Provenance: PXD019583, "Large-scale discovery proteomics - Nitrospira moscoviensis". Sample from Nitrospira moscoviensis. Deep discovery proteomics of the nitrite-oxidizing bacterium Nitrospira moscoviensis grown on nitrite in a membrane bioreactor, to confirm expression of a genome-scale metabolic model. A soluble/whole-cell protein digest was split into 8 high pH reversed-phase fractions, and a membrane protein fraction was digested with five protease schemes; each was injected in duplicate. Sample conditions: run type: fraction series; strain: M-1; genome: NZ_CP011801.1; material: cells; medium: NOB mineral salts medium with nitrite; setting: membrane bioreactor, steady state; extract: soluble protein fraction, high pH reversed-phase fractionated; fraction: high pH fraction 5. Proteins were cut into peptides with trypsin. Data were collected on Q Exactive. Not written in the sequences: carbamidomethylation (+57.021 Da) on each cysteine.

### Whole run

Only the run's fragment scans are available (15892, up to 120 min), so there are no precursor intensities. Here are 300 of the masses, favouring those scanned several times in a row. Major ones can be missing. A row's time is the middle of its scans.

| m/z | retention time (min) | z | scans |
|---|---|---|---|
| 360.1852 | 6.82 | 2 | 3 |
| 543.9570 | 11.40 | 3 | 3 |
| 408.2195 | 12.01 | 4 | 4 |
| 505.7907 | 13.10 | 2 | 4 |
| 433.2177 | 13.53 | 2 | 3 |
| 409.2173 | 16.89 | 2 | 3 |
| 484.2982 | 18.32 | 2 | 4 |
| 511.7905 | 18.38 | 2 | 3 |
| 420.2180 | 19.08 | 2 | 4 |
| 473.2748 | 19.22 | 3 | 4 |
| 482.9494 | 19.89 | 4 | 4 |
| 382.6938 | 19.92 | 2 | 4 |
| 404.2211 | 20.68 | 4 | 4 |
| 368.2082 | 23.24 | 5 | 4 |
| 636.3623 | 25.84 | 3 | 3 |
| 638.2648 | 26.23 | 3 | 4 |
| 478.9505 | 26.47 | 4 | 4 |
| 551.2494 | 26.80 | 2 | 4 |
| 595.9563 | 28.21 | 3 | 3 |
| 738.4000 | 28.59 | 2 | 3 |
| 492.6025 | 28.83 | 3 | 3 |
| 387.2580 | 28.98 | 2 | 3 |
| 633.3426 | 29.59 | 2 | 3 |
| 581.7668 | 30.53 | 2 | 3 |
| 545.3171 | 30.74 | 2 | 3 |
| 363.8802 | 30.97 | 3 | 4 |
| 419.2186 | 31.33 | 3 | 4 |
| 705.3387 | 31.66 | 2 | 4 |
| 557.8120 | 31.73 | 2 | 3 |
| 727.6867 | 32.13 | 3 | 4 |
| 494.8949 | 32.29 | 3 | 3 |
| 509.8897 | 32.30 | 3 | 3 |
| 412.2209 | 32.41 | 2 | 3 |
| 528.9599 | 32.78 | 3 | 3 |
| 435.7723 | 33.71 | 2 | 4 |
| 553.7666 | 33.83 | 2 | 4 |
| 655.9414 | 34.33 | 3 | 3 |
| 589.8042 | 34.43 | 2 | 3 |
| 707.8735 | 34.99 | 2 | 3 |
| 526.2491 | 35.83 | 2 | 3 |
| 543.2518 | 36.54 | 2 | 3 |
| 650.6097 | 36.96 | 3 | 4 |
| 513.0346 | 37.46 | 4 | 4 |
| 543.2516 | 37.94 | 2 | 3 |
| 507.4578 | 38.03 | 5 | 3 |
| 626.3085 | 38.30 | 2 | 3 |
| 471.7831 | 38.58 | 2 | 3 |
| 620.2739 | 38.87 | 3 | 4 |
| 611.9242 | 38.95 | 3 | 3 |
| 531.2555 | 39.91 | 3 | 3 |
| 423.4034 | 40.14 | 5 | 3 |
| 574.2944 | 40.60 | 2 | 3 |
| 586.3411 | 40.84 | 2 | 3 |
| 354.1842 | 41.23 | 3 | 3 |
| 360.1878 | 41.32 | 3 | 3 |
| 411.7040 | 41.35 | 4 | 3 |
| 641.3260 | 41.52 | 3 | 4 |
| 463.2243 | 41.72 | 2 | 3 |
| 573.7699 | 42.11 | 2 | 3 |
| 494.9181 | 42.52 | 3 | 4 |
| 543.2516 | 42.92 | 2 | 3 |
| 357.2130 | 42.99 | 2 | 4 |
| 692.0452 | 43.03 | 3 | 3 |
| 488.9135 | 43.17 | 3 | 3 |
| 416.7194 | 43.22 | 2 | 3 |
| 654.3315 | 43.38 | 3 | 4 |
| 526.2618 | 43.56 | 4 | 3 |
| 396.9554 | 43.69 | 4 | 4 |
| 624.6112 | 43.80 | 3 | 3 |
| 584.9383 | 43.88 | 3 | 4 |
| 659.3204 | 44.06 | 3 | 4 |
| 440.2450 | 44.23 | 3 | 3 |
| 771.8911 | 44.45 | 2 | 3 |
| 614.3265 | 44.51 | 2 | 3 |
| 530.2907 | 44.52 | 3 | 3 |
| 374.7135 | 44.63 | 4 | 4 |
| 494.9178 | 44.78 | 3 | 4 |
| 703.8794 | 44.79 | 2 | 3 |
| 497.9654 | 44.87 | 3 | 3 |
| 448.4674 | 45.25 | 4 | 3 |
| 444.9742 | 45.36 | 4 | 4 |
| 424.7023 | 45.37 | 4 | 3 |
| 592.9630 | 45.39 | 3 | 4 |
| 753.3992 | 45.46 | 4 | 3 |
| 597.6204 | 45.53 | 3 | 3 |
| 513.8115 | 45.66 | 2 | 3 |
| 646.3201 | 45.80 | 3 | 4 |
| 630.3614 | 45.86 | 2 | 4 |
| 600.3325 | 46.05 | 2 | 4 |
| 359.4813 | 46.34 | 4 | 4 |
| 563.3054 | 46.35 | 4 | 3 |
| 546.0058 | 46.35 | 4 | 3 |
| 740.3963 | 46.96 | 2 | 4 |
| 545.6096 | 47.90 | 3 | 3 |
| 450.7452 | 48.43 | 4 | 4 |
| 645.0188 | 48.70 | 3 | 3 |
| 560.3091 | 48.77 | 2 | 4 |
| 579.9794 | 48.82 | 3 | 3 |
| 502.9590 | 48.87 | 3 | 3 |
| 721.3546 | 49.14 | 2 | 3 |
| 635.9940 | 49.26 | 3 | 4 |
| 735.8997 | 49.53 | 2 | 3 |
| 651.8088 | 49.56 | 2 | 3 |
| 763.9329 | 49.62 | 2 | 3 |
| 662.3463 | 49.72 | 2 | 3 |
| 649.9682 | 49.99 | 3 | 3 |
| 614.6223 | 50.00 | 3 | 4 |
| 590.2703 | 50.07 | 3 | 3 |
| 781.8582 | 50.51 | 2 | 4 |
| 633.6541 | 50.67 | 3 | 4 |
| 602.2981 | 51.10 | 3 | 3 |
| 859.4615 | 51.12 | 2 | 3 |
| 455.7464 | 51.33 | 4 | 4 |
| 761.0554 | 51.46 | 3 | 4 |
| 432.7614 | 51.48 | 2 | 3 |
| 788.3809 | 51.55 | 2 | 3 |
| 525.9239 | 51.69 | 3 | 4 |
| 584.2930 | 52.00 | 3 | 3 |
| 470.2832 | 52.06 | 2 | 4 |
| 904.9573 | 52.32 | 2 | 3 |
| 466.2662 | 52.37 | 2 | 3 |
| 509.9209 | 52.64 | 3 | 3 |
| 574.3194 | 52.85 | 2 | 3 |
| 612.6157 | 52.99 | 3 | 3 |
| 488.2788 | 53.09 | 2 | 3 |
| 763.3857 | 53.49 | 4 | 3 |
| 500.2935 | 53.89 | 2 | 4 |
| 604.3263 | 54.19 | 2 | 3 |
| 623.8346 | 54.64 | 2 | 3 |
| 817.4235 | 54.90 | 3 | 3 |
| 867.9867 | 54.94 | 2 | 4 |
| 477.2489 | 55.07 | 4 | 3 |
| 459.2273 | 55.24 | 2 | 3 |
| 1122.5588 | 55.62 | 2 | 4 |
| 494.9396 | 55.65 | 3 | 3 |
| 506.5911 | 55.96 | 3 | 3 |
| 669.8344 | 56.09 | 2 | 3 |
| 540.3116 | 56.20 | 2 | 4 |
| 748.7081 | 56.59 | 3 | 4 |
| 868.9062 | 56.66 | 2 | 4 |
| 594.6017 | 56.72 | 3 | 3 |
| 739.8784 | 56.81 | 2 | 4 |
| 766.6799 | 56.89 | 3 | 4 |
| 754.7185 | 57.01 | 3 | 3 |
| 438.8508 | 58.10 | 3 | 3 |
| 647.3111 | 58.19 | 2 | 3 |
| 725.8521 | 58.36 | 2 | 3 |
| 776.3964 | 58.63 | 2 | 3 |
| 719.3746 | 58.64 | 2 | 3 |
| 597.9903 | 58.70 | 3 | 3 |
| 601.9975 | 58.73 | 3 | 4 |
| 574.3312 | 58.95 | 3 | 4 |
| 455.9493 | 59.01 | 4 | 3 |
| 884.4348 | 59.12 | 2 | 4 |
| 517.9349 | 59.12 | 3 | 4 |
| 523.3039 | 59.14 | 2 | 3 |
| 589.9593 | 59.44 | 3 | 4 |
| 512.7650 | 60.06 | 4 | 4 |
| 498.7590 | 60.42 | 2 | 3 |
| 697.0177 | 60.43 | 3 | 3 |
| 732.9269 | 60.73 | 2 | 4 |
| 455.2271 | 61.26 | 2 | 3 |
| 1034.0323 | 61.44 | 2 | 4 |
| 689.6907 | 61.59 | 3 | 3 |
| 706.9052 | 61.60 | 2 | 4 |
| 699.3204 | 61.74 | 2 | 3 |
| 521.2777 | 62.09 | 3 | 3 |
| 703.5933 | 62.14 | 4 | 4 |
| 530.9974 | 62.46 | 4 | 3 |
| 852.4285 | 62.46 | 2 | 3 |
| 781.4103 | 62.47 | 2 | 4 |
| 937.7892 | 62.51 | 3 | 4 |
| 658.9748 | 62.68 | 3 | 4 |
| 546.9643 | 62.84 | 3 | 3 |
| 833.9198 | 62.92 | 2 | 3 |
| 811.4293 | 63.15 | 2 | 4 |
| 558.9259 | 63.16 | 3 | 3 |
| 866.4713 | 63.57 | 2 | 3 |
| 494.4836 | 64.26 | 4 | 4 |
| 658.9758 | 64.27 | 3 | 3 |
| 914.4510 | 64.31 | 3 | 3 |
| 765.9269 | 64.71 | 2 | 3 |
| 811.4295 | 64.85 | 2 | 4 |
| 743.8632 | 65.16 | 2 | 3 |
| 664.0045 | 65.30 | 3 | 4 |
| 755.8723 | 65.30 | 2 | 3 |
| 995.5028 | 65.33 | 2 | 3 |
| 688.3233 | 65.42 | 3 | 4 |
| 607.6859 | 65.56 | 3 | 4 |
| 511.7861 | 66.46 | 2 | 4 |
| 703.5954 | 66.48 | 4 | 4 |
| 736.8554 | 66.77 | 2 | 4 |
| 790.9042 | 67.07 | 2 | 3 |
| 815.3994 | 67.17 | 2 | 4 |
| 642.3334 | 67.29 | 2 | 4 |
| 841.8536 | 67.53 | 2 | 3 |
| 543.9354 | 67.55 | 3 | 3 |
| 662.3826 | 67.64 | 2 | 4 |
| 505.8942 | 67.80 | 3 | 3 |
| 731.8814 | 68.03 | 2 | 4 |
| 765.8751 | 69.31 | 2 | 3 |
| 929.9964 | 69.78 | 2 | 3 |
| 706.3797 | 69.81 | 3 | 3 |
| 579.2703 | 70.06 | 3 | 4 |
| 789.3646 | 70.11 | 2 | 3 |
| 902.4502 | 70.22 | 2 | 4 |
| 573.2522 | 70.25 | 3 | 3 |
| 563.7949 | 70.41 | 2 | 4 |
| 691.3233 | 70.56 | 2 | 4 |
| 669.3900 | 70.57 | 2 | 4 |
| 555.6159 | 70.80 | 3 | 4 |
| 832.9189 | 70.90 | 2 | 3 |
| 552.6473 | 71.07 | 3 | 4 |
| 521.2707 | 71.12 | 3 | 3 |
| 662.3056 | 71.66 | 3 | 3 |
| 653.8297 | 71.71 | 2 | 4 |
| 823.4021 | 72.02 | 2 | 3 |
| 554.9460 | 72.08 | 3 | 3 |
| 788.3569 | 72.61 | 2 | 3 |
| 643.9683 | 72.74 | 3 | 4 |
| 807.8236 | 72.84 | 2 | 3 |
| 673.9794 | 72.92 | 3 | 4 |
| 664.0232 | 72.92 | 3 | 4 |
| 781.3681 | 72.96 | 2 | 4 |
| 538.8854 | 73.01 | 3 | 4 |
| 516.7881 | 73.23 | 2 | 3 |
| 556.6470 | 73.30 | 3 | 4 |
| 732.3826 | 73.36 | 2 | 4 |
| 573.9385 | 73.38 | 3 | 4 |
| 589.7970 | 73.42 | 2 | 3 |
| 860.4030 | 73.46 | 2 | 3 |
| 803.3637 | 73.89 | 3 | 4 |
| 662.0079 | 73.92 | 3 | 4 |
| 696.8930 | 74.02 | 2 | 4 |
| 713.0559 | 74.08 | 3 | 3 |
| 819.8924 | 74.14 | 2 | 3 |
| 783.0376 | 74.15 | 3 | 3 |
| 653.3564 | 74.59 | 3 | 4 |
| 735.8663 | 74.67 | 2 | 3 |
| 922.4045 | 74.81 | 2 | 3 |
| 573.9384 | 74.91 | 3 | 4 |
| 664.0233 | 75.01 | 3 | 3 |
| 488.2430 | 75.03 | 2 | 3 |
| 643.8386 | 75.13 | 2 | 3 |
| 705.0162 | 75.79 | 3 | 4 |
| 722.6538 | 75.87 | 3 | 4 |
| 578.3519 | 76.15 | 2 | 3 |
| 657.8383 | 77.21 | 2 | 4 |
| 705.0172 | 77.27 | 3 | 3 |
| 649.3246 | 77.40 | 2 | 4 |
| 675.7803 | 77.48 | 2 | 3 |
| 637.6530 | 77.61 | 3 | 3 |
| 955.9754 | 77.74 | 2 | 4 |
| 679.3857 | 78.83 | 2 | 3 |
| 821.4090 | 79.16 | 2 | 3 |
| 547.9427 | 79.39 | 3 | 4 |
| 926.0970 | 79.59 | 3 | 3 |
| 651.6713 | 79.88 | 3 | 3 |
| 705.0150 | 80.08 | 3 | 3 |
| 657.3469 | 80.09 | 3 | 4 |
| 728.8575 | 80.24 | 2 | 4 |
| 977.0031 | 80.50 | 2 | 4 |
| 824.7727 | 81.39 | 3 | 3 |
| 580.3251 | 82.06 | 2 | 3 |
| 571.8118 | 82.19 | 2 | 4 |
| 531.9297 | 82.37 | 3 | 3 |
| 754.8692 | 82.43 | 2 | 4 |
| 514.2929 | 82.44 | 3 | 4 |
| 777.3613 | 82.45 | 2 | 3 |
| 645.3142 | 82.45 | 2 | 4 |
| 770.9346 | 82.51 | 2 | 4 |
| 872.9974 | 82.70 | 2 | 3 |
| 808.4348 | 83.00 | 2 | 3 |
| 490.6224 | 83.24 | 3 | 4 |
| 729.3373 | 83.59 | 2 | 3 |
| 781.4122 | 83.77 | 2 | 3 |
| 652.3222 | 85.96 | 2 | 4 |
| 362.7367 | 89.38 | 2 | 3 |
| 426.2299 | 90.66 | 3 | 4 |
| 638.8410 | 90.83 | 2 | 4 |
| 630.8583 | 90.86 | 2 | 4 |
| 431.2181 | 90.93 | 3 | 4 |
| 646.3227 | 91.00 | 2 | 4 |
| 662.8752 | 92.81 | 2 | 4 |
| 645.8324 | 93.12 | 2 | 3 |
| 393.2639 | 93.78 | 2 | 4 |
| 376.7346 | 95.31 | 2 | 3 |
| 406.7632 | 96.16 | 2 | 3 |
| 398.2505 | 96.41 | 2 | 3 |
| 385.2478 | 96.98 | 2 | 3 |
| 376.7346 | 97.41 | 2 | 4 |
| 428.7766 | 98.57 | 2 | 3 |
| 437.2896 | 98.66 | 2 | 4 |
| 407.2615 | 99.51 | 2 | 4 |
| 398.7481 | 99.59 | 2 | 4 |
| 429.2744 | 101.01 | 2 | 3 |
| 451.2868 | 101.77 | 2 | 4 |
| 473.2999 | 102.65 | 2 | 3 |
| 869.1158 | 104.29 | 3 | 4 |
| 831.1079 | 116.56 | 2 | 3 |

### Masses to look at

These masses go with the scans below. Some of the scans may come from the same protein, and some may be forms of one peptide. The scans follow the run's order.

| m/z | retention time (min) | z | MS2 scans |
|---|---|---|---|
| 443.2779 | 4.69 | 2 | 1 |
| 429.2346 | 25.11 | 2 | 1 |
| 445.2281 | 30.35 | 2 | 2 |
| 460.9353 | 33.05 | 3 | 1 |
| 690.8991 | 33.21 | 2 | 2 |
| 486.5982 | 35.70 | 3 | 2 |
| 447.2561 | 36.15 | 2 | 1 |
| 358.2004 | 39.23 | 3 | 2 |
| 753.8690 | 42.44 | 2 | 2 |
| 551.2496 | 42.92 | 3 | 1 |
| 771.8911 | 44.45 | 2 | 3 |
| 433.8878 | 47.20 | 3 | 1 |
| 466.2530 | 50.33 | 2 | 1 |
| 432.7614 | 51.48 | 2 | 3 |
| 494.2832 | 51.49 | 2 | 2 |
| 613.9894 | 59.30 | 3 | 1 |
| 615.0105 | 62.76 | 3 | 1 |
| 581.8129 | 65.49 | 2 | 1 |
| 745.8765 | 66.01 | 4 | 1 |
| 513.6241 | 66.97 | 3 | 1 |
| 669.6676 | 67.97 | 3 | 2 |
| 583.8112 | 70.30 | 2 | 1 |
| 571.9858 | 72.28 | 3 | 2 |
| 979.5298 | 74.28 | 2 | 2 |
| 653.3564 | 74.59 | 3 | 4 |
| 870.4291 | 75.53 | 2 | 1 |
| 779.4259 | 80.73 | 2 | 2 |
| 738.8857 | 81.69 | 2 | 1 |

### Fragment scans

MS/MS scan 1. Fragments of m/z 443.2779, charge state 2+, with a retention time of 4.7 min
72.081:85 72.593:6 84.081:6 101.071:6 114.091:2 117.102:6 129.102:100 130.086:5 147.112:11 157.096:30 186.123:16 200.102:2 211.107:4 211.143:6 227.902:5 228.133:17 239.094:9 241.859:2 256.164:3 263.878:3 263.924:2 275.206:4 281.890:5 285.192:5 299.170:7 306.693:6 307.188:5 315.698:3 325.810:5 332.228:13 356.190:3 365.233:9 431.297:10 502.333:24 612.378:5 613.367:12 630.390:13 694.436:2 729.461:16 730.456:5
Candidate: GVVQAVGKK - secure
Source protein: Co-chaperonin GroES (groS, A0A0K2GAU8)
Ions assigned: 129.102 is a2, 72.081 is imm(V), 157.096 is b2, 502.333 is y5, 228.133 is internal-VQ, 729.461 is y7, 186.123 is internal-GK, 630.390 is y6, 332.228 is y3, 613.367 is y6-NH3, 147.112 is y1, 431.297 is y4, 365.233 is y7(2+), 299.170 is internal-VQA, 101.071 is imm(Q), 84.081 is imm(K-NH3), 307.188 is y6-NH3(2+), 130.086 is y1-NH3, 285.192 is internal-VGK, 275.206 is y2, 256.164 is b3, 315.698 is y6(2+), 356.190 is internal-QAVG, 200.102 is internal-QA

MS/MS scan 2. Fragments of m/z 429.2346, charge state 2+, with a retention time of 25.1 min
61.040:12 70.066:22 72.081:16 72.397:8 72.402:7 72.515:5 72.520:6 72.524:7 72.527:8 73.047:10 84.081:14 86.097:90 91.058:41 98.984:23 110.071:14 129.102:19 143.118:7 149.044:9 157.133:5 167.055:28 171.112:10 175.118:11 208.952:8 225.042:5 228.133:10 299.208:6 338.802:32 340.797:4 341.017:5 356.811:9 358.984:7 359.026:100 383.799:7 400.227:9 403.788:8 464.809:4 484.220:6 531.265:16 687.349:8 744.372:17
Candidate: LGGVMAGPR - secure
Source protein: 3-deoxy-D-manno-octulosonic acid transferase (waaA, A0A0K2GG61)
Ions assigned: 86.097 is imm(L/I), 70.066 is imm(P), 744.372 is y8, 72.081 is imm(V), 531.265 is y5, 175.118 is y1, 171.112 is b2, 228.133 is b3, 400.227 is y4, 687.349 is y7, 143.118 is a2

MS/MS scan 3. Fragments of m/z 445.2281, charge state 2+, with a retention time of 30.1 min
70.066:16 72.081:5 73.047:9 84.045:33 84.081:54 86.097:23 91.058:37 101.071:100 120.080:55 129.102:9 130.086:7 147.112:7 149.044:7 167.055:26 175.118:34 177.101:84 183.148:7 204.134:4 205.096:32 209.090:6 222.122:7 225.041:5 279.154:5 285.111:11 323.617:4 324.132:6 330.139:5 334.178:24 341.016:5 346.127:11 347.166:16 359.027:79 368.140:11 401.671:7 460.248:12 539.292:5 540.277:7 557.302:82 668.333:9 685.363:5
Candidate: GFQPLGDR - secure
Source protein: Co-chaperonin GroES (groS, A0A0K2GAU8)
Ions assigned: 101.071 is imm(Q), 177.101 is a2, 557.302 is y5, 120.080 is imm(F), 175.118 is y1, 84.045 is imm(Q-NH3), 205.096 is b2, 334.178 is y6-H2O(2+), 86.097 is imm(L/I), 70.066 is imm(P), 347.166 is y3, 460.248 is y4, 668.333 is y6-NH3, 540.277 is y5-NH3, 279.154 is y5(2+), 539.292 is y5-H2O, 685.363 is y6, 330.139 is y3-NH3

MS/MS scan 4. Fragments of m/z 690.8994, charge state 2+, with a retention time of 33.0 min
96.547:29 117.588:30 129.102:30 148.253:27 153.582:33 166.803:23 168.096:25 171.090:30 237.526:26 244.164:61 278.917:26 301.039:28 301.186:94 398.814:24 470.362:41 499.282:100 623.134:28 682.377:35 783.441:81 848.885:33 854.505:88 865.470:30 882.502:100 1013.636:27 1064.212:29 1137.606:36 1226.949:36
Candidate: RTNVQLAVPTGPK - probable
Source protein: Diaminopimelate epimerase (dapF, A0A0K2G7Y1)
Ions assigned: 882.502 is b8, 499.282 is y5, 301.186 is y3, 783.441 is b7, 244.164 is y2, 682.377 is precursor-NH3(2+), 865.470 is b8-NH3, 129.102 is y1-H2O

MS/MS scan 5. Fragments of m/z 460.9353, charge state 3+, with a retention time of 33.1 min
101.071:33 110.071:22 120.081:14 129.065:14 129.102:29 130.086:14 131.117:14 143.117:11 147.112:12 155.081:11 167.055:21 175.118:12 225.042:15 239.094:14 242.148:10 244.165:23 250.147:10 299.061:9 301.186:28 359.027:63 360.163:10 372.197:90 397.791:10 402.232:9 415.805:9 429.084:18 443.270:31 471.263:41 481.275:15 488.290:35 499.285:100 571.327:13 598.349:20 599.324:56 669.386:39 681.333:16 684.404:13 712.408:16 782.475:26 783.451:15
The same neutral mass as scan 4, at another charge and at about the same time. Recurring here: scan 4's b7, y2, y3 and y5.
Candidate: RTNVQLAVPTGPK - secure
Source protein: Diaminopimelate epimerase (dapF, A0A0K2G7Y1)
Ions assigned: 499.285 is y5, 372.197 is b3, 599.324 is b5, 471.263 is b4, 669.386 is y7, 101.071 is imm(Q), 443.270 is a4, 129.102 is y1-H2O, 301.186 is y3, 782.475 is y8, 244.165 is y2, 598.349 is y6, 712.408 is b6, 481.275 is y5-H2O, 783.451 is b7, 130.086 is y1-NH3, 571.327 is a5, 147.112 is y1, 155.081 is internal-GP, 250.147 is y5(2+), 242.148 is internal-QL, 402.232 is y4

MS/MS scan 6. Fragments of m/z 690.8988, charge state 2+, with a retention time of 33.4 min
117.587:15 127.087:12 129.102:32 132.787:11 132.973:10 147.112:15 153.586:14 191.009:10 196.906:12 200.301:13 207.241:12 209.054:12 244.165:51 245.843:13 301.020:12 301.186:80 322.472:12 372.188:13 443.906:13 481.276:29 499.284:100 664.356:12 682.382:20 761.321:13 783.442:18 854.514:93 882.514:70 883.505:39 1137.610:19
The same neutral mass as scan 5, in a different charge state and at about the same time. Shared peaks include that scan's b7, y1, y2, y3 and y5.
Candidate: RTNVQLAVPTGPK - probable
Source protein: Diaminopimelate epimerase (dapF, A0A0K2G7Y1)
Ions assigned: 499.284 is y5, 854.514 is a8, 301.186 is y3, 882.514 is b8, 244.165 is y2, 129.102 is y1-H2O, 481.276 is y5-H2O, 682.382 is precursor-NH3(2+), 783.442 is b7, 147.112 is y1

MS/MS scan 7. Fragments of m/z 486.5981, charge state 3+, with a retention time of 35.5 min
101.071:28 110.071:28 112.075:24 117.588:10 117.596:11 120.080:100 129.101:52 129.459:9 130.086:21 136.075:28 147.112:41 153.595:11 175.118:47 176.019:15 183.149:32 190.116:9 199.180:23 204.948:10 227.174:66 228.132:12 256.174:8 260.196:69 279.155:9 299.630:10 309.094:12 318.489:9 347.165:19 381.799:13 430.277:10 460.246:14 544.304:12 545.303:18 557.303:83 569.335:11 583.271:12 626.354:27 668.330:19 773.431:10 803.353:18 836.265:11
Compared with scan 3, this peptide measures about 568.33 Da heavier. Recurring here: scan 3's y1, y3, y4, y5 and y5(2+). Shifted by that mass: that scan's b2 to 773.431 (b7 here).
Candidate: KNVAK[Formyl]GFQPLGDR - probable
Source protein: Co-chaperonin GroES (groS, A0A0K2GAU8)
Ions assigned: 120.080 is imm(F), 557.303 is y5, 175.118 is y1, 101.071 is imm(Q), 626.354 is b6, 668.330 is y6-NH3, 347.165 is y3, 460.246 is y4, 569.335 is b5, 773.431 is b7, 279.155 is y5(2+)

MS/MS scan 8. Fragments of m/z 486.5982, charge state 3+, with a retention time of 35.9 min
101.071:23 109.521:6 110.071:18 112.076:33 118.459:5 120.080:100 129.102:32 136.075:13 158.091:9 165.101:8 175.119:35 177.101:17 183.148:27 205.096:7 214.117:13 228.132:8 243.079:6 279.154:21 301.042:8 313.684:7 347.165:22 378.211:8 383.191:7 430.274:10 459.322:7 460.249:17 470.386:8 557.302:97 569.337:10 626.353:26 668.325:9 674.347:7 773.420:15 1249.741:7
Same precursor as scan 7 and at about the same time. Recurring here: that scan's b5, b6, b7, y1, y3, y4, y5 and y5(2+).
Candidate: KNVAK[Formyl]GFQPLGDR - probable
Source protein: Co-chaperonin GroES (groS, A0A0K2GAU8)
Ions assigned: 120.080 is imm(F), 557.302 is y5, 175.119 is y1, 626.353 is b6, 101.071 is imm(Q), 347.165 is y3, 279.154 is y5(2+), 460.249 is y4, 177.101 is internal-GF-CO, 773.420 is b7, 214.117 is internal-NV, 569.337 is b5, 158.091 is y1-NH3, 668.325 is y6-NH3, 378.211 is b7-H2O(2+), 228.132 is internal-AK[Formyl], 313.684 is b6(2+), 383.191 is internal-PLGD, 205.096 is internal-GF

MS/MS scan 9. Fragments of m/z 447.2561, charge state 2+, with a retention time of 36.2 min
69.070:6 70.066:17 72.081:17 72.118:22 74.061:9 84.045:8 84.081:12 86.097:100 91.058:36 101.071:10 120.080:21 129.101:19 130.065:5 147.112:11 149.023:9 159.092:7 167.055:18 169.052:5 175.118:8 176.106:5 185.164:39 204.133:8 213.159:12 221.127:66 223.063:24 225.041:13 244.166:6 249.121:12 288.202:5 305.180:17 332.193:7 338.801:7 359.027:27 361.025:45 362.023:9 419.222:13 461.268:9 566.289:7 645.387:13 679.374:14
Candidate: TFAIGVTGK - secure
Source protein: PorV/PorQ family protein (NITMOv2_2288, A0A0K2GCV8)
Ions assigned: 86.097 is imm(L/I), 221.127 is a2, 120.080 is imm(F), 129.101 is y1-H2O, 72.081 is imm(V), 305.180 is y3, 645.387 is y7, 84.081 is imm(K-NH3), 249.121 is b2, 147.112 is y1, 74.061 is a1, 461.268 is y5, 204.133 is y2, 332.193 is internal-FAI

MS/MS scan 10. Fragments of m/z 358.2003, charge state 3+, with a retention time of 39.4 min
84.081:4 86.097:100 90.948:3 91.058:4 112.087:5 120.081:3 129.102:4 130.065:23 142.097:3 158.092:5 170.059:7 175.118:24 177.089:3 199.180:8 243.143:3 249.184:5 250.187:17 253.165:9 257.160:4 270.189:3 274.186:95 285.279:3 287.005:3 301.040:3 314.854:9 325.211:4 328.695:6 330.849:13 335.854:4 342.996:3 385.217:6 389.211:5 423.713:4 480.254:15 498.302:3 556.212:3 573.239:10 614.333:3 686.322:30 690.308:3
Candidate: LLRDWDVR - secure
Source protein: HEAT repeat domain-containing protein (NITMOv2_1179, A0A0K2G9J4)
Ions assigned: 86.097 is imm(L/I), 274.186 is y2, 175.118 is y1, 480.254 is y7(2+), 573.239 is internal-RDWD, 199.180 is a2, 385.217 is internal-LRD, 389.211 is y3, 112.087 is imm(R-NH3), 158.092 is y1-NH3, 423.713 is y6(2+), 257.160 is y2-NH3, 270.189 is internal-LR, 498.302 is b4

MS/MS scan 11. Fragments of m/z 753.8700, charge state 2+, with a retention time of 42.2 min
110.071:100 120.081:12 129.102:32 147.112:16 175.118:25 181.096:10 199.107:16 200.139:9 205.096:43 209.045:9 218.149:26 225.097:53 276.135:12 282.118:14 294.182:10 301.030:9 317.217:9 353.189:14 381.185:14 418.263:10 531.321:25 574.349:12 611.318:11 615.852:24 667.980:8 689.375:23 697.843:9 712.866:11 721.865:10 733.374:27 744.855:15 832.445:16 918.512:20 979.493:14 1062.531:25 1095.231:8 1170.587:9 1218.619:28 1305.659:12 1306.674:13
Candidate: HSGVM[Oxidation]FVSDVAVSR - secure
Source protein: Nitrogen regulatory protein P-II (NITMOv2_3003, A0A0K2GEN6)
Ions assigned: 110.071 is imm(H), 225.097 is b2, 733.374 is y7, 531.321 is y5, 175.118 is y1, 832.445 is y8, 744.855 is precursor-H2O(2+), 381.185 is b4, 282.118 is b3, 353.189 is a4, 120.081 is imm(F), 721.865 is precursor-CH4SO(2+)
Apparently also in the isolation window: FGAPTITKDGVTVAK (2+), giving 147.112 is y1, 205.096 is b2, 218.149 is y2, 317.217 is y3, 418.263 is y4, 574.349 is y6, 689.375 is y7

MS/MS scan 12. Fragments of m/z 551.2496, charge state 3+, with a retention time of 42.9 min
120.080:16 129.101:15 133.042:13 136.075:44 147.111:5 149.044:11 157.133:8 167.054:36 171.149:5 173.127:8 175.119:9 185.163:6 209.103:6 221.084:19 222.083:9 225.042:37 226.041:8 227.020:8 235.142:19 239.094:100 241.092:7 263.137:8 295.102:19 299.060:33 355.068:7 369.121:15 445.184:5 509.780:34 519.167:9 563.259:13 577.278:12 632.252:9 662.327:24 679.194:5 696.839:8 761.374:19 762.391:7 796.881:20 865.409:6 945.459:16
Candidate: no peptide assigned

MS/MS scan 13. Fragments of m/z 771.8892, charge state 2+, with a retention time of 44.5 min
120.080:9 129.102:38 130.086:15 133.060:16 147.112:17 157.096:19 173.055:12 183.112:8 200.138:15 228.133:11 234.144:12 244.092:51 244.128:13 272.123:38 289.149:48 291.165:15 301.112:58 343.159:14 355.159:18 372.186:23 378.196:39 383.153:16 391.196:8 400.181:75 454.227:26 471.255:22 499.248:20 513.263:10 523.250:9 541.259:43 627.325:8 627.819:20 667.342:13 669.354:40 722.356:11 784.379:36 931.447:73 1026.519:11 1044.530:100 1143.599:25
Candidate: VGDQVLFDKYSGSK - secure
Source protein: Co-chaperonin GroES (groS, A0A0K2GAU8)
Ions assigned: 1044.530 is y9, 400.181 is b4, 931.447 is y8, 301.112 is internal-GDQ, 244.092 is internal-DQ, 541.259 is y5, 669.354 is y6, 378.196 is y4, 272.123 is b3, 129.102 is a2, 784.379 is y7, 1143.599 is y10, 372.186 is a4, 471.255 is a5, 627.819 is y11-NH3(2+), 499.248 is b5, 157.096 is b2, 147.112 is y1, 383.153 is b4-NH3, 291.165 is y3, 200.138 is internal-QV-CO, 130.086 is y1-NH3, 343.159 is internal-DQV, 244.128 is a3, 234.144 is y2, 173.055 is internal-GD, 722.356 is y13(2+), 228.133 is internal-QV, 1026.519 is y9-H2O, 120.080 is imm(F), 523.250 is y5-H2O, 627.325 is y11-H2O(2+), 391.196 is internal-FDK

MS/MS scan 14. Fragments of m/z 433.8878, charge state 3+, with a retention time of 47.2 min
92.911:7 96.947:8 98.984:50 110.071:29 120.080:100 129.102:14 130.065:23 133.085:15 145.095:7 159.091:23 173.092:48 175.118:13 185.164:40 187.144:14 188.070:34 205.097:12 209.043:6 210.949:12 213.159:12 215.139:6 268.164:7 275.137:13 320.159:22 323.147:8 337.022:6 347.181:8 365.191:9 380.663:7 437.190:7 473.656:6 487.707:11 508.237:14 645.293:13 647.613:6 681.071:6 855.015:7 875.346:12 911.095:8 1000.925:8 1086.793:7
Candidate: VLLVDDHAMMR - secure
Source protein: Oxygen sensor histidine kinase NreB (NITMOv2_2523, A0A0K2GDB4)
Ions assigned: 185.164 is a2, 110.071 is imm(H), 508.237 is y4, 175.118 is y1, 645.293 is y5, 875.346 is y7, 213.159 is b2, 487.707 is y8(2+), 323.147 is y5(2+), 380.663 is y6(2+)

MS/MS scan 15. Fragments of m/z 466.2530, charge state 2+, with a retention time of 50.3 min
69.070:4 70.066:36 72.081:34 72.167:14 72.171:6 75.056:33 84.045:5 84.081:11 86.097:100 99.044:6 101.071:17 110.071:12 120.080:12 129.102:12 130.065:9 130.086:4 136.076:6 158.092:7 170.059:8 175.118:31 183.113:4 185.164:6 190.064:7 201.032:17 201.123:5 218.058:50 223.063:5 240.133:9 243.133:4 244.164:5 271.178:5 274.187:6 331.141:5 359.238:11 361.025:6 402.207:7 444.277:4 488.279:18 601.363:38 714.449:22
Candidate: GCILEALR - secure
Source protein: Putative beta-phosphoglucomutase (NITMOv2_1428, A0A0K2GA83)
Ions assigned: 86.097 is imm(L/I), 218.058 is b2, 601.363 is y5, 175.118 is y1, 714.449 is y6, 488.279 is y4, 359.238 is y3, 190.064 is a2, 158.092 is y1-NH3, 331.141 is b3, 271.178 is y2-NH3, 84.045 is imm(E-H2O), 243.133 is internal-LE

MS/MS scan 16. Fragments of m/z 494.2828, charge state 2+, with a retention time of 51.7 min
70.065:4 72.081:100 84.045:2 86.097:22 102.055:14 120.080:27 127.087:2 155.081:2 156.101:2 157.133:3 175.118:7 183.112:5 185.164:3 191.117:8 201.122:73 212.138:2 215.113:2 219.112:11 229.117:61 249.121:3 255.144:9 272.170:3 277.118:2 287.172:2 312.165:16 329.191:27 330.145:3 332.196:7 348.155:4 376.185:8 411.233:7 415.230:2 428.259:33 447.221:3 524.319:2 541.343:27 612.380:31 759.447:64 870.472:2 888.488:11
Candidate: VEFAIVGPR - secure
Source protein: PorV/PorQ family protein (NITMOv2_2288, A0A0K2GCV8)
Ions assigned: 72.081 is imm(V), 201.122 is a2, 759.447 is y7, 229.117 is b2, 428.259 is y4, 612.380 is y6, 120.080 is imm(F), 541.343 is y5, 329.191 is y3, 86.097 is imm(L/I), 312.165 is y3-NH3, 102.055 is imm(E), 888.488 is y8, 219.112 is internal-FA, 255.144 is y2-NH3, 191.117 is internal-FA-CO, 376.185 is b3, 411.233 is y4-NH3, 332.196 is internal-FAI, 175.118 is y1, 348.155 is internal-EFA, 70.065 is imm(P), 272.170 is y2, 447.221 is b4, 330.145 is internal-EFA-H2O, 249.121 is internal-EF-CO, 870.472 is y8-H2O, 155.081 is internal-GP, 277.118 is internal-EF, 127.087 is internal-GP-CO, 524.319 is y5-NH3, 84.045 is imm(E-H2O)

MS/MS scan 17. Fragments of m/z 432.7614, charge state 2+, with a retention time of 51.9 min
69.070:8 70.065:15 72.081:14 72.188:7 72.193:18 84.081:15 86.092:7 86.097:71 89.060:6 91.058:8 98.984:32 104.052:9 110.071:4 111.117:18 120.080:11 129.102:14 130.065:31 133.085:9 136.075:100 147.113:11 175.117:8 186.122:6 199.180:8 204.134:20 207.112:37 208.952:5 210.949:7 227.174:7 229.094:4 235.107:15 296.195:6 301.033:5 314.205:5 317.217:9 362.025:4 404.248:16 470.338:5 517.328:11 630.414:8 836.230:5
Candidate: YAILSLGK - secure
Source protein: HEAT repeat domain-containing protein (NITMOv2_1179, A0A0K2G9J4)
Ions assigned: 136.075 is imm(Y), 86.097 is imm(L/I), 207.112 is a2, 204.134 is y2, 404.248 is y4, 235.107 is b2, 84.081 is imm(K-NH3), 129.102 is y1-H2O, 147.113 is y1, 517.328 is y5, 317.217 is y3, 630.414 is y6, 199.180 is internal-IL-CO, 227.174 is internal-IL, 186.122 is y2-H2O, 296.195 is internal-ILS-H2O, 314.205 is internal-ILS

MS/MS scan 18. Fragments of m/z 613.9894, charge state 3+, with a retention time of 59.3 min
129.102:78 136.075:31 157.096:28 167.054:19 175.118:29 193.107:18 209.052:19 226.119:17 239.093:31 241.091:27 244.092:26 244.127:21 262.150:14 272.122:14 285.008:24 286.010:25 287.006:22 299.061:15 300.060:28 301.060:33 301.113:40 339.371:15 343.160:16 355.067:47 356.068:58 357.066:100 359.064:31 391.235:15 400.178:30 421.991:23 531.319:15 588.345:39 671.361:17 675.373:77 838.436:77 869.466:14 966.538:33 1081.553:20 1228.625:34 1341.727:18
Relative to scan 13, this peptide measures about 297.18 Da heavier. The peaks in common include scan 13's b2, b3 and b4. Moved by the same mass: that scan's y2 to 531.319 (y4 here), y3 to 588.345 (y5 here), y4 to 675.373 (y6 here), y5 to 838.436 (y7 here), y6 to 966.538 (y8 here).
Candidate: VGDQVLFDKYSGSK[Formyl]LR - probable or VGDQVLFDKYSGS[Formyl]KLR - outside chance
The peaks do not settle the modification site.
Source protein: Co-chaperonin GroES (groS, A0A0K2GAU8)
Ions assigned for the leading candidate: 129.102 is a2, 838.436 is y7, 675.373 is y6, 301.113 is internal-GDQ, 588.345 is y5, 1228.625 is y10, 966.538 is y8, 136.075 is imm(Y), 400.178 is b4, 175.118 is y1, 157.096 is b2, 244.092 is internal-DQ, 244.127 is a3, 1081.553 is y9, 1341.727 is y11, 671.361 is y11(2+), 343.160 is internal-DQV, 531.319 is y4, 272.122 is b3

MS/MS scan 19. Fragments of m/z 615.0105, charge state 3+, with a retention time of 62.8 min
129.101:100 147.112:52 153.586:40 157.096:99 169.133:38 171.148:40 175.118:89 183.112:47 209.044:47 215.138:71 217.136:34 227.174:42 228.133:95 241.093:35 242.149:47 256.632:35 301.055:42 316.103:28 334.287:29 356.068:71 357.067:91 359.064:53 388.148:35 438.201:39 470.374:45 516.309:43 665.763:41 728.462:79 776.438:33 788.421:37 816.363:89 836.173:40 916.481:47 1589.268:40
Candidate: unknown

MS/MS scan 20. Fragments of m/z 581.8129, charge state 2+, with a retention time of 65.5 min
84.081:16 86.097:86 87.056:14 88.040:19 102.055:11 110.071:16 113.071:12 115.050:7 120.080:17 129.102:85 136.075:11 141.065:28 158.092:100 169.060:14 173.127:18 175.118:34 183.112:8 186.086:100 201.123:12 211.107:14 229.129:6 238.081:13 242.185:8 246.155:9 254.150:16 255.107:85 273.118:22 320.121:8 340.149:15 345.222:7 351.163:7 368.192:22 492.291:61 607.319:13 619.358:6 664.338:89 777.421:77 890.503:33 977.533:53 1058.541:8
Candidate: NASLLGDFVAR - secure
Source protein: DUF481 domain-containing protein (NITMOv2_0200, A0A0K2G6T4)
Ions assigned: 158.092 is a2, 186.086 is b2, 664.338 is y6, 86.097 is imm(L/I), 255.107 is b3-H2O, 777.421 is y7, 492.291 is y4, 977.533 is y9, 175.118 is y1, 890.503 is y8, 368.192 is b4-H2O, 273.118 is b3, 88.040 is imm(D), 173.127 is internal-SL-CO, 120.080 is imm(F), 169.060 is b2-NH3, 87.056 is a1, 607.319 is y5, 201.123 is internal-SL, 246.155 is y2, 183.112 is internal-SL-H2O, 320.121 is internal-GDF, 345.222 is y3, 229.129 is y2-NH3

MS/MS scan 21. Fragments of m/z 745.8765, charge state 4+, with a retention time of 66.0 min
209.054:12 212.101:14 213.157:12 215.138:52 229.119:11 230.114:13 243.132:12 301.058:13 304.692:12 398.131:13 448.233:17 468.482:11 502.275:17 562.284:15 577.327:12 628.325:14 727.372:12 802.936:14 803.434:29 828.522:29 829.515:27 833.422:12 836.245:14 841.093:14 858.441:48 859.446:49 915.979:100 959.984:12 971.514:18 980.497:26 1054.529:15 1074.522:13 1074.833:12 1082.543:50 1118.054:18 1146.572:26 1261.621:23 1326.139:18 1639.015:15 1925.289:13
Candidate: LTIEDNGAGFEPEKRPVAGYGLTNMAAR via the M+3 peak - probable
Source protein: histidine kinase (NITMOv2_0515, A0A0K2G7L0)
Ions assigned: 915.979 is y17(2+), 215.138 is b2, 1082.543 is y20(2+), 858.441 is y16-H2O(2+), 803.434 is y15(2+) M+1, 1146.572 is y22(2+), 980.497 is y18(2+), 971.514 is y18-H2O(2+), 1118.054 is y21(2+), 448.233 is y4, 562.284 is y5, 802.936 is y15(2+), 841.093 is y24(3+), 243.132 is internal-IE, 833.422 is y8

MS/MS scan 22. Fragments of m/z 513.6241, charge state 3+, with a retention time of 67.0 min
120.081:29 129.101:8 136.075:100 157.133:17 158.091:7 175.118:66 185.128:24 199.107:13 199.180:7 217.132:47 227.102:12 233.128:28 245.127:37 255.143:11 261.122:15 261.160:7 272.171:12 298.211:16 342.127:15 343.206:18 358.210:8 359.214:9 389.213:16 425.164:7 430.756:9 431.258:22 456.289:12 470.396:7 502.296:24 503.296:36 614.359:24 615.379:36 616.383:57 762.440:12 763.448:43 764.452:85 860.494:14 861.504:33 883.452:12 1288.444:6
Candidate: LAILPEDTAGTLAPR via the M+1 peak - secure
Source protein: Methionyl-tRNA formyltransferase (fmt, A0A0K2G7B3)
Ions assigned: 175.118 is y1, 185.128 is b2, 614.359 is y6, 343.206 is y3, 157.133 is a2, 298.211 is b3, 342.127 is internal-PED, 272.171 is y2, 883.452 is y9-H2O, 456.289 is y4, 255.143 is y2-NH3, 158.091 is y1-NH3

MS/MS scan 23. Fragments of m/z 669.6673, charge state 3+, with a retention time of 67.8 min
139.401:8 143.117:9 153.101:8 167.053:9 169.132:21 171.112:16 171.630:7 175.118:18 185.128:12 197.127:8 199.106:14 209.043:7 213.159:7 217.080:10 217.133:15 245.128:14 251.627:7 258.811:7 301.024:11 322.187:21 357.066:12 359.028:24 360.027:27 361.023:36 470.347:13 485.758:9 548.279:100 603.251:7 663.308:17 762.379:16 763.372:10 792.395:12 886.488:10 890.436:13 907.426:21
Candidate: TPVGNKEPFFQVDPEFR - secure
Source protein: Type-2 restriction enzyme PaeR7I (paeR7IR, A0A0K2GCR1)
Ions assigned: 548.279 is y4, 322.187 is y2, 169.132 is internal-PV-CO, 175.118 is y1, 663.308 is y5, 171.112 is a2, 762.379 is y6, 217.133 is internal-PF-CO, 199.106 is b2, 245.128 is internal-PF, 890.436 is y7, 485.758 is b9(2+), 197.127 is internal-PV

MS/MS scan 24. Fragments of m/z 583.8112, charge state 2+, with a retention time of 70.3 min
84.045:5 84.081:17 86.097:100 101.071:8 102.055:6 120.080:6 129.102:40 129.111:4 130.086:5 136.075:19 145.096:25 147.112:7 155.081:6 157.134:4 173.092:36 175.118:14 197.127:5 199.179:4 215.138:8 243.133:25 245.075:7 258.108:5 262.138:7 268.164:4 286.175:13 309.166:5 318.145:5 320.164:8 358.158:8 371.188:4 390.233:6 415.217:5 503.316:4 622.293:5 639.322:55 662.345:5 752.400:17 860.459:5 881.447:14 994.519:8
Candidate: TALELPGYFR - secure
Source protein: Type-2 restriction enzyme PaeR7I (paeR7IR, A0A0K2GCR1)
Ions assigned: 86.097 is imm(L/I), 639.322 is y5, 173.092 is b2, 145.096 is a2, 243.133 is internal-LE, 136.075 is imm(Y), 752.400 is y6, 881.447 is y7, 175.118 is y1, 286.175 is b3, 994.519 is y8, 320.164 is y5(2+), 215.138 is internal-LE-CO, 102.055 is imm(E), 120.080 is imm(F), 155.081 is b2-H2O, 84.045 is imm(E-H2O), 415.217 is b4, 622.293 is y5-NH3, 318.145 is internal-PGY, 268.164 is b3-H2O

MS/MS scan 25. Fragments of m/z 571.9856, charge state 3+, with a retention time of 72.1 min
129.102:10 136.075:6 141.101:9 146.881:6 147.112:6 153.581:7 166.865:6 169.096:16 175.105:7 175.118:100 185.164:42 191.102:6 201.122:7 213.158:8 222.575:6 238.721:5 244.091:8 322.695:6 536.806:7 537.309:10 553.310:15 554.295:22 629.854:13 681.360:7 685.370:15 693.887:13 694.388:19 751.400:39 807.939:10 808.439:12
Candidate: VLDQSVAEIVETVRR - probable
Source protein: Small ribosomal subunit protein uS10 (rpsJ, A0A0K2G9K4)
Ions assigned: 175.118 is y1, 185.164 is a2, 751.400 is y13(2+), 694.388 is y12(2+) M+1, 685.370 is y12-NH3(2+), 693.887 is y12(2+), 629.854 is y11(2+), 808.439 is y14(2+) M+1, 807.939 is y14(2+), 537.309 is y9(2+) M+1, 213.158 is b2, 244.091 is internal-DQ, 536.806 is y9(2+), 201.122 is internal-TV

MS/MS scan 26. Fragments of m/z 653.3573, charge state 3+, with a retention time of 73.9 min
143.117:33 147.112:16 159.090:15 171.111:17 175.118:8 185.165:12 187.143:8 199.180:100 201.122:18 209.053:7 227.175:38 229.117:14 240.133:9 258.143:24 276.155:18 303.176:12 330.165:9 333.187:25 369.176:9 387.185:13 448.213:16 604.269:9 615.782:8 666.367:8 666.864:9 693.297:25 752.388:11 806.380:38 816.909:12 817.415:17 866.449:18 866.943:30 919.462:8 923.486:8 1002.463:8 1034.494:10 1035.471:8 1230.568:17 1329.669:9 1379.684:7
Candidate: IIVEGDNRPFVTDLLEK - probable
Source protein: Nitrogen regulatory protein P-II (NITMOv2_3003, A0A0K2GEN6)
Ions assigned: 199.180 is a2, 227.175 is b2, 866.943 is y15(2+) M+1, 258.143 is y2-H2O, 276.155 is y2, 866.449 is y15(2+), 817.415 is y14(2+) M+1, 147.112 is y1, 816.909 is y14(2+), 752.388 is y13(2+), 330.165 is internal-TDL, 666.864 is y11(2+) M+1, 666.367 is y11(2+)

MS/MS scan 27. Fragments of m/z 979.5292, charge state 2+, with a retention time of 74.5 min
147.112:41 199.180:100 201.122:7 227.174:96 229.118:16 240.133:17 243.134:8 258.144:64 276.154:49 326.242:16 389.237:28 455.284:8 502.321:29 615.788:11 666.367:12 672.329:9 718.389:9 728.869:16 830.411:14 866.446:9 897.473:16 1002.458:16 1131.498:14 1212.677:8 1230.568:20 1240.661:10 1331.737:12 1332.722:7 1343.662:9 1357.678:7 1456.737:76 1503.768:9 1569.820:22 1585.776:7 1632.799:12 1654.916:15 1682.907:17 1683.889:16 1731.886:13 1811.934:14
The same neutral mass as scan 26, in a different charge state. Shared peaks include that scan's b2, y1, y2, y11(2+) and y15(2+).
Candidate: IIVEGDNRPFVTDLLEK - secure
Source protein: Nitrogen regulatory protein P-II (NITMOv2_3003, A0A0K2GEN6)
Ions assigned: 199.180 is a2, 227.174 is b2, 1456.737 is b13, 258.144 is y2-H2O, 276.154 is y2, 147.112 is y1, 502.321 is y4, 389.237 is y3, 1569.820 is b14, 1682.907 is b15, 229.118 is internal-VE, 326.242 is b3, 897.473 is b8, 728.869 is b13(2+), 1654.916 is a15, 1811.934 is b16, 1731.886 is y15, 666.367 is y11(2+), 1240.661 is b11, 1503.768 is y13, 718.389 is y6, 866.446 is y15(2+), 243.134 is internal-LE, 455.284 is b4, 201.122 is internal-VT

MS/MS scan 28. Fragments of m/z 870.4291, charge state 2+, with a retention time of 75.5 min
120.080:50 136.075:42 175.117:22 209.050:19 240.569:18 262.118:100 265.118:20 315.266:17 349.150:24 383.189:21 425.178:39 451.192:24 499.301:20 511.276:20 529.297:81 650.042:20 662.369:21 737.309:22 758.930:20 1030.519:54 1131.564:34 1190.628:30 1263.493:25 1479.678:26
Candidate: FNYAITPAGFEPVDAK - probable
Source protein: Outer membrane protein beta-barrel domain-containing protein (NITMOv2_0209, A0A0K2G6S3)
Ions assigned: 262.118 is b2, 529.297 is y5, 1030.519 is y10, 120.080 is imm(F), 136.075 is imm(Y), 425.178 is b3, 1131.564 is y11, 349.150 is internal-NYA, 383.189 is internal-PVDA

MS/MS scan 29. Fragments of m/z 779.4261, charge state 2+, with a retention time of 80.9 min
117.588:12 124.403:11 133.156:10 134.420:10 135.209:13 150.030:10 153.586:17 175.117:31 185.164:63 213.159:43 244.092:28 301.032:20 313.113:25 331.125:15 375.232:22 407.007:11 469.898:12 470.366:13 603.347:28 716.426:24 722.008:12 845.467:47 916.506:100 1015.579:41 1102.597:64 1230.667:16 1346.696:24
Candidate: VLDQSVAEIVETVR - secure
Source protein: Small ribosomal subunit protein uS10 (rpsJ, A0A0K2G9K4)
Ions assigned: 916.506 is y8, 1102.597 is y10, 185.164 is a2, 845.467 is y7, 213.159 is b2, 1015.579 is y9, 175.117 is y1, 244.092 is internal-DQ, 603.347 is y5, 313.113 is internal-DQS-H2O, 716.426 is y6, 375.232 is y3, 1230.667 is y11, 331.125 is internal-DQS

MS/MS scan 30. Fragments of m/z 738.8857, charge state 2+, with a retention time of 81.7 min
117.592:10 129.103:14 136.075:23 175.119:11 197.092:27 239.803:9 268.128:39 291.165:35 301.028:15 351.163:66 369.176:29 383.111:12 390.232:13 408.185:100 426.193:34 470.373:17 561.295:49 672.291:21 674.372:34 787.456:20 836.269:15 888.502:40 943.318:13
Candidate: VN[Ammonia-loss]ATGYTILGNVSGK - favoured
Source protein: Nitrogen regulatory protein P-II (NITMOv2_3003, A0A0K2GEN6), if the peptide is right
Ions assigned: 408.185 is b5-H2O, 351.163 is b4-H2O, 561.295 is y6, 888.502 is y9, 268.128 is b3, 291.165 is y3, 674.372 is y7, 426.193 is b5, 369.176 is b4, 197.092 is b2, 136.075 is imm(Y), 672.291 is b7-H2O, 787.456 is y8, 129.103 is y1-H2O, 390.232 is y4

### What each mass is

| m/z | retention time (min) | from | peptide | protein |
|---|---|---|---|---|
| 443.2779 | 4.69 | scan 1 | GVVQAVGKK | groS |
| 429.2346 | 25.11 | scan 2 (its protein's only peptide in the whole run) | LGGVMAGPR | waaA (rests on one peptide) |
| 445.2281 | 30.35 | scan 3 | GFQPLGDR | groS |
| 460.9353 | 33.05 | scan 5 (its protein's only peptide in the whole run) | RTNVQLAVPTGPK | dapF (rests on one peptide) |
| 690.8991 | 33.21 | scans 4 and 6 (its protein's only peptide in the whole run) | RTNVQLAVPTGPK | dapF (rests on one peptide) |
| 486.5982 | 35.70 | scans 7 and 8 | KNVAK[Formyl]GFQPLGDR | groS |
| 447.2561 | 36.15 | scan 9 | TFAIGVTGK | PorV/PorQ family protein (A0A0K2GCV8) |
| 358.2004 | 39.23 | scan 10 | LLRDWDVR | HEAT repeat domain-containing protein (A0A0K2G9J4) |
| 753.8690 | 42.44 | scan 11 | HSGVM[Oxidation]FVSDVAVSR | Nitrogen regulatory protein P-II (A0A0K2GEN6) |
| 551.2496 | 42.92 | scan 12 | unknown | - |
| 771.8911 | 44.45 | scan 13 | VGDQVLFDKYSGSK | groS |
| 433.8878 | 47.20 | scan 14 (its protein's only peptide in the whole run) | VLLVDDHAMMR | Oxygen sensor histidine kinase NreB (A0A0K2GDB4) (rests on one peptide) |
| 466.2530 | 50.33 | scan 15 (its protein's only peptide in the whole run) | GCILEALR | Putative beta-phosphoglucomutase (A0A0K2GA83) (rests on one peptide) |
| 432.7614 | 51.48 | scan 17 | YAILSLGK | HEAT repeat domain-containing protein (A0A0K2G9J4) |
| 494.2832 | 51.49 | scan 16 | VEFAIVGPR | PorV/PorQ family protein (A0A0K2GCV8) |
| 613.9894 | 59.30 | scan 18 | VGDQVLFDKYSGSK[Formyl]LR (site uncertain) | groS |
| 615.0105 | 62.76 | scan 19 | unknown | - |
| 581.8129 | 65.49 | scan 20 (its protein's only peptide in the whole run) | NASLLGDFVAR | DUF481 domain-containing protein (A0A0K2G6T4) (rests on one peptide) |
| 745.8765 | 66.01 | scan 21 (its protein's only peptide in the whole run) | LTIEDNGAGFEPEKRPVAGYGLTNMAAR via the M+3 peak | histidine kinase (A0A0K2G7L0) (rests on one peptide) |
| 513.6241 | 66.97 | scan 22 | LAILPEDTAGTLAPR via the M+1 peak | fmt |
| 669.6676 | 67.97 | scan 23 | TPVGNKEPFFQVDPEFR | paeR7IR |
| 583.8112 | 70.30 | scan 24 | TALELPGYFR | paeR7IR |
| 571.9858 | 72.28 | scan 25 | VLDQSVAEIVETVRR | rpsJ |
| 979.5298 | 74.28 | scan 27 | IIVEGDNRPFVTDLLEK | Nitrogen regulatory protein P-II (A0A0K2GEN6) |
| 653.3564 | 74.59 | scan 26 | IIVEGDNRPFVTDLLEK | Nitrogen regulatory protein P-II (A0A0K2GEN6) |
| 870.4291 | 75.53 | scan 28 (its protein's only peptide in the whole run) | FNYAITPAGFEPVDAK | Outer membrane protein beta-barrel domain-containing protein (A0A0K2G6S3) (rests on one peptide) |
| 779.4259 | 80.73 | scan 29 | VLDQSVAEIVETVR | rpsJ |
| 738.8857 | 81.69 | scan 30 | VN[Ammonia-loss]ATGYTILGNVSGK (uncertain) | Nitrogen regulatory protein P-II (A0A0K2GEN6), if the peptide is right |

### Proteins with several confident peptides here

- Scans 1, 3, 7, 8, 13 and 18: 5 peptides of Co-chaperonin GroES (groS, A0A0K2GAU8). These scans cover residues 9-21, 50-58 and 64-79 of its 99 residues.
- Scans 9 and 16: 2 peptides of PorV/PorQ family protein (NITMOv2_2288, A0A0K2GCV8). These scans cover residues 24-32 and 181-189 of its 368 residues.
- Scans 10 and 17: 2 peptides of HEAT repeat domain-containing protein (NITMOv2_1179, A0A0K2G9J4). These scans cover residues 124-131 and 133-140 of its 274 residues.
- Scans 11, 26 and 27: 2 peptides of Nitrogen regulatory protein P-II (NITMOv2_3003, A0A0K2GEN6). These scans cover residues 6-22 and 81-94 of its 98 residues. Scan 30 may belong here too.
- Scans 23 and 24: 2 peptides of Type-2 restriction enzyme PaeR7I (paeR7IR, A0A0K2GCR1). These scans cover residues 70-79 and 157-173 of its 252 residues.
- Scans 25 and 29: 2 peptides of Small ribosomal subunit protein uS10 (rpsJ, A0A0K2G9K4). These scans cover residues 18-32 of its 103 residues.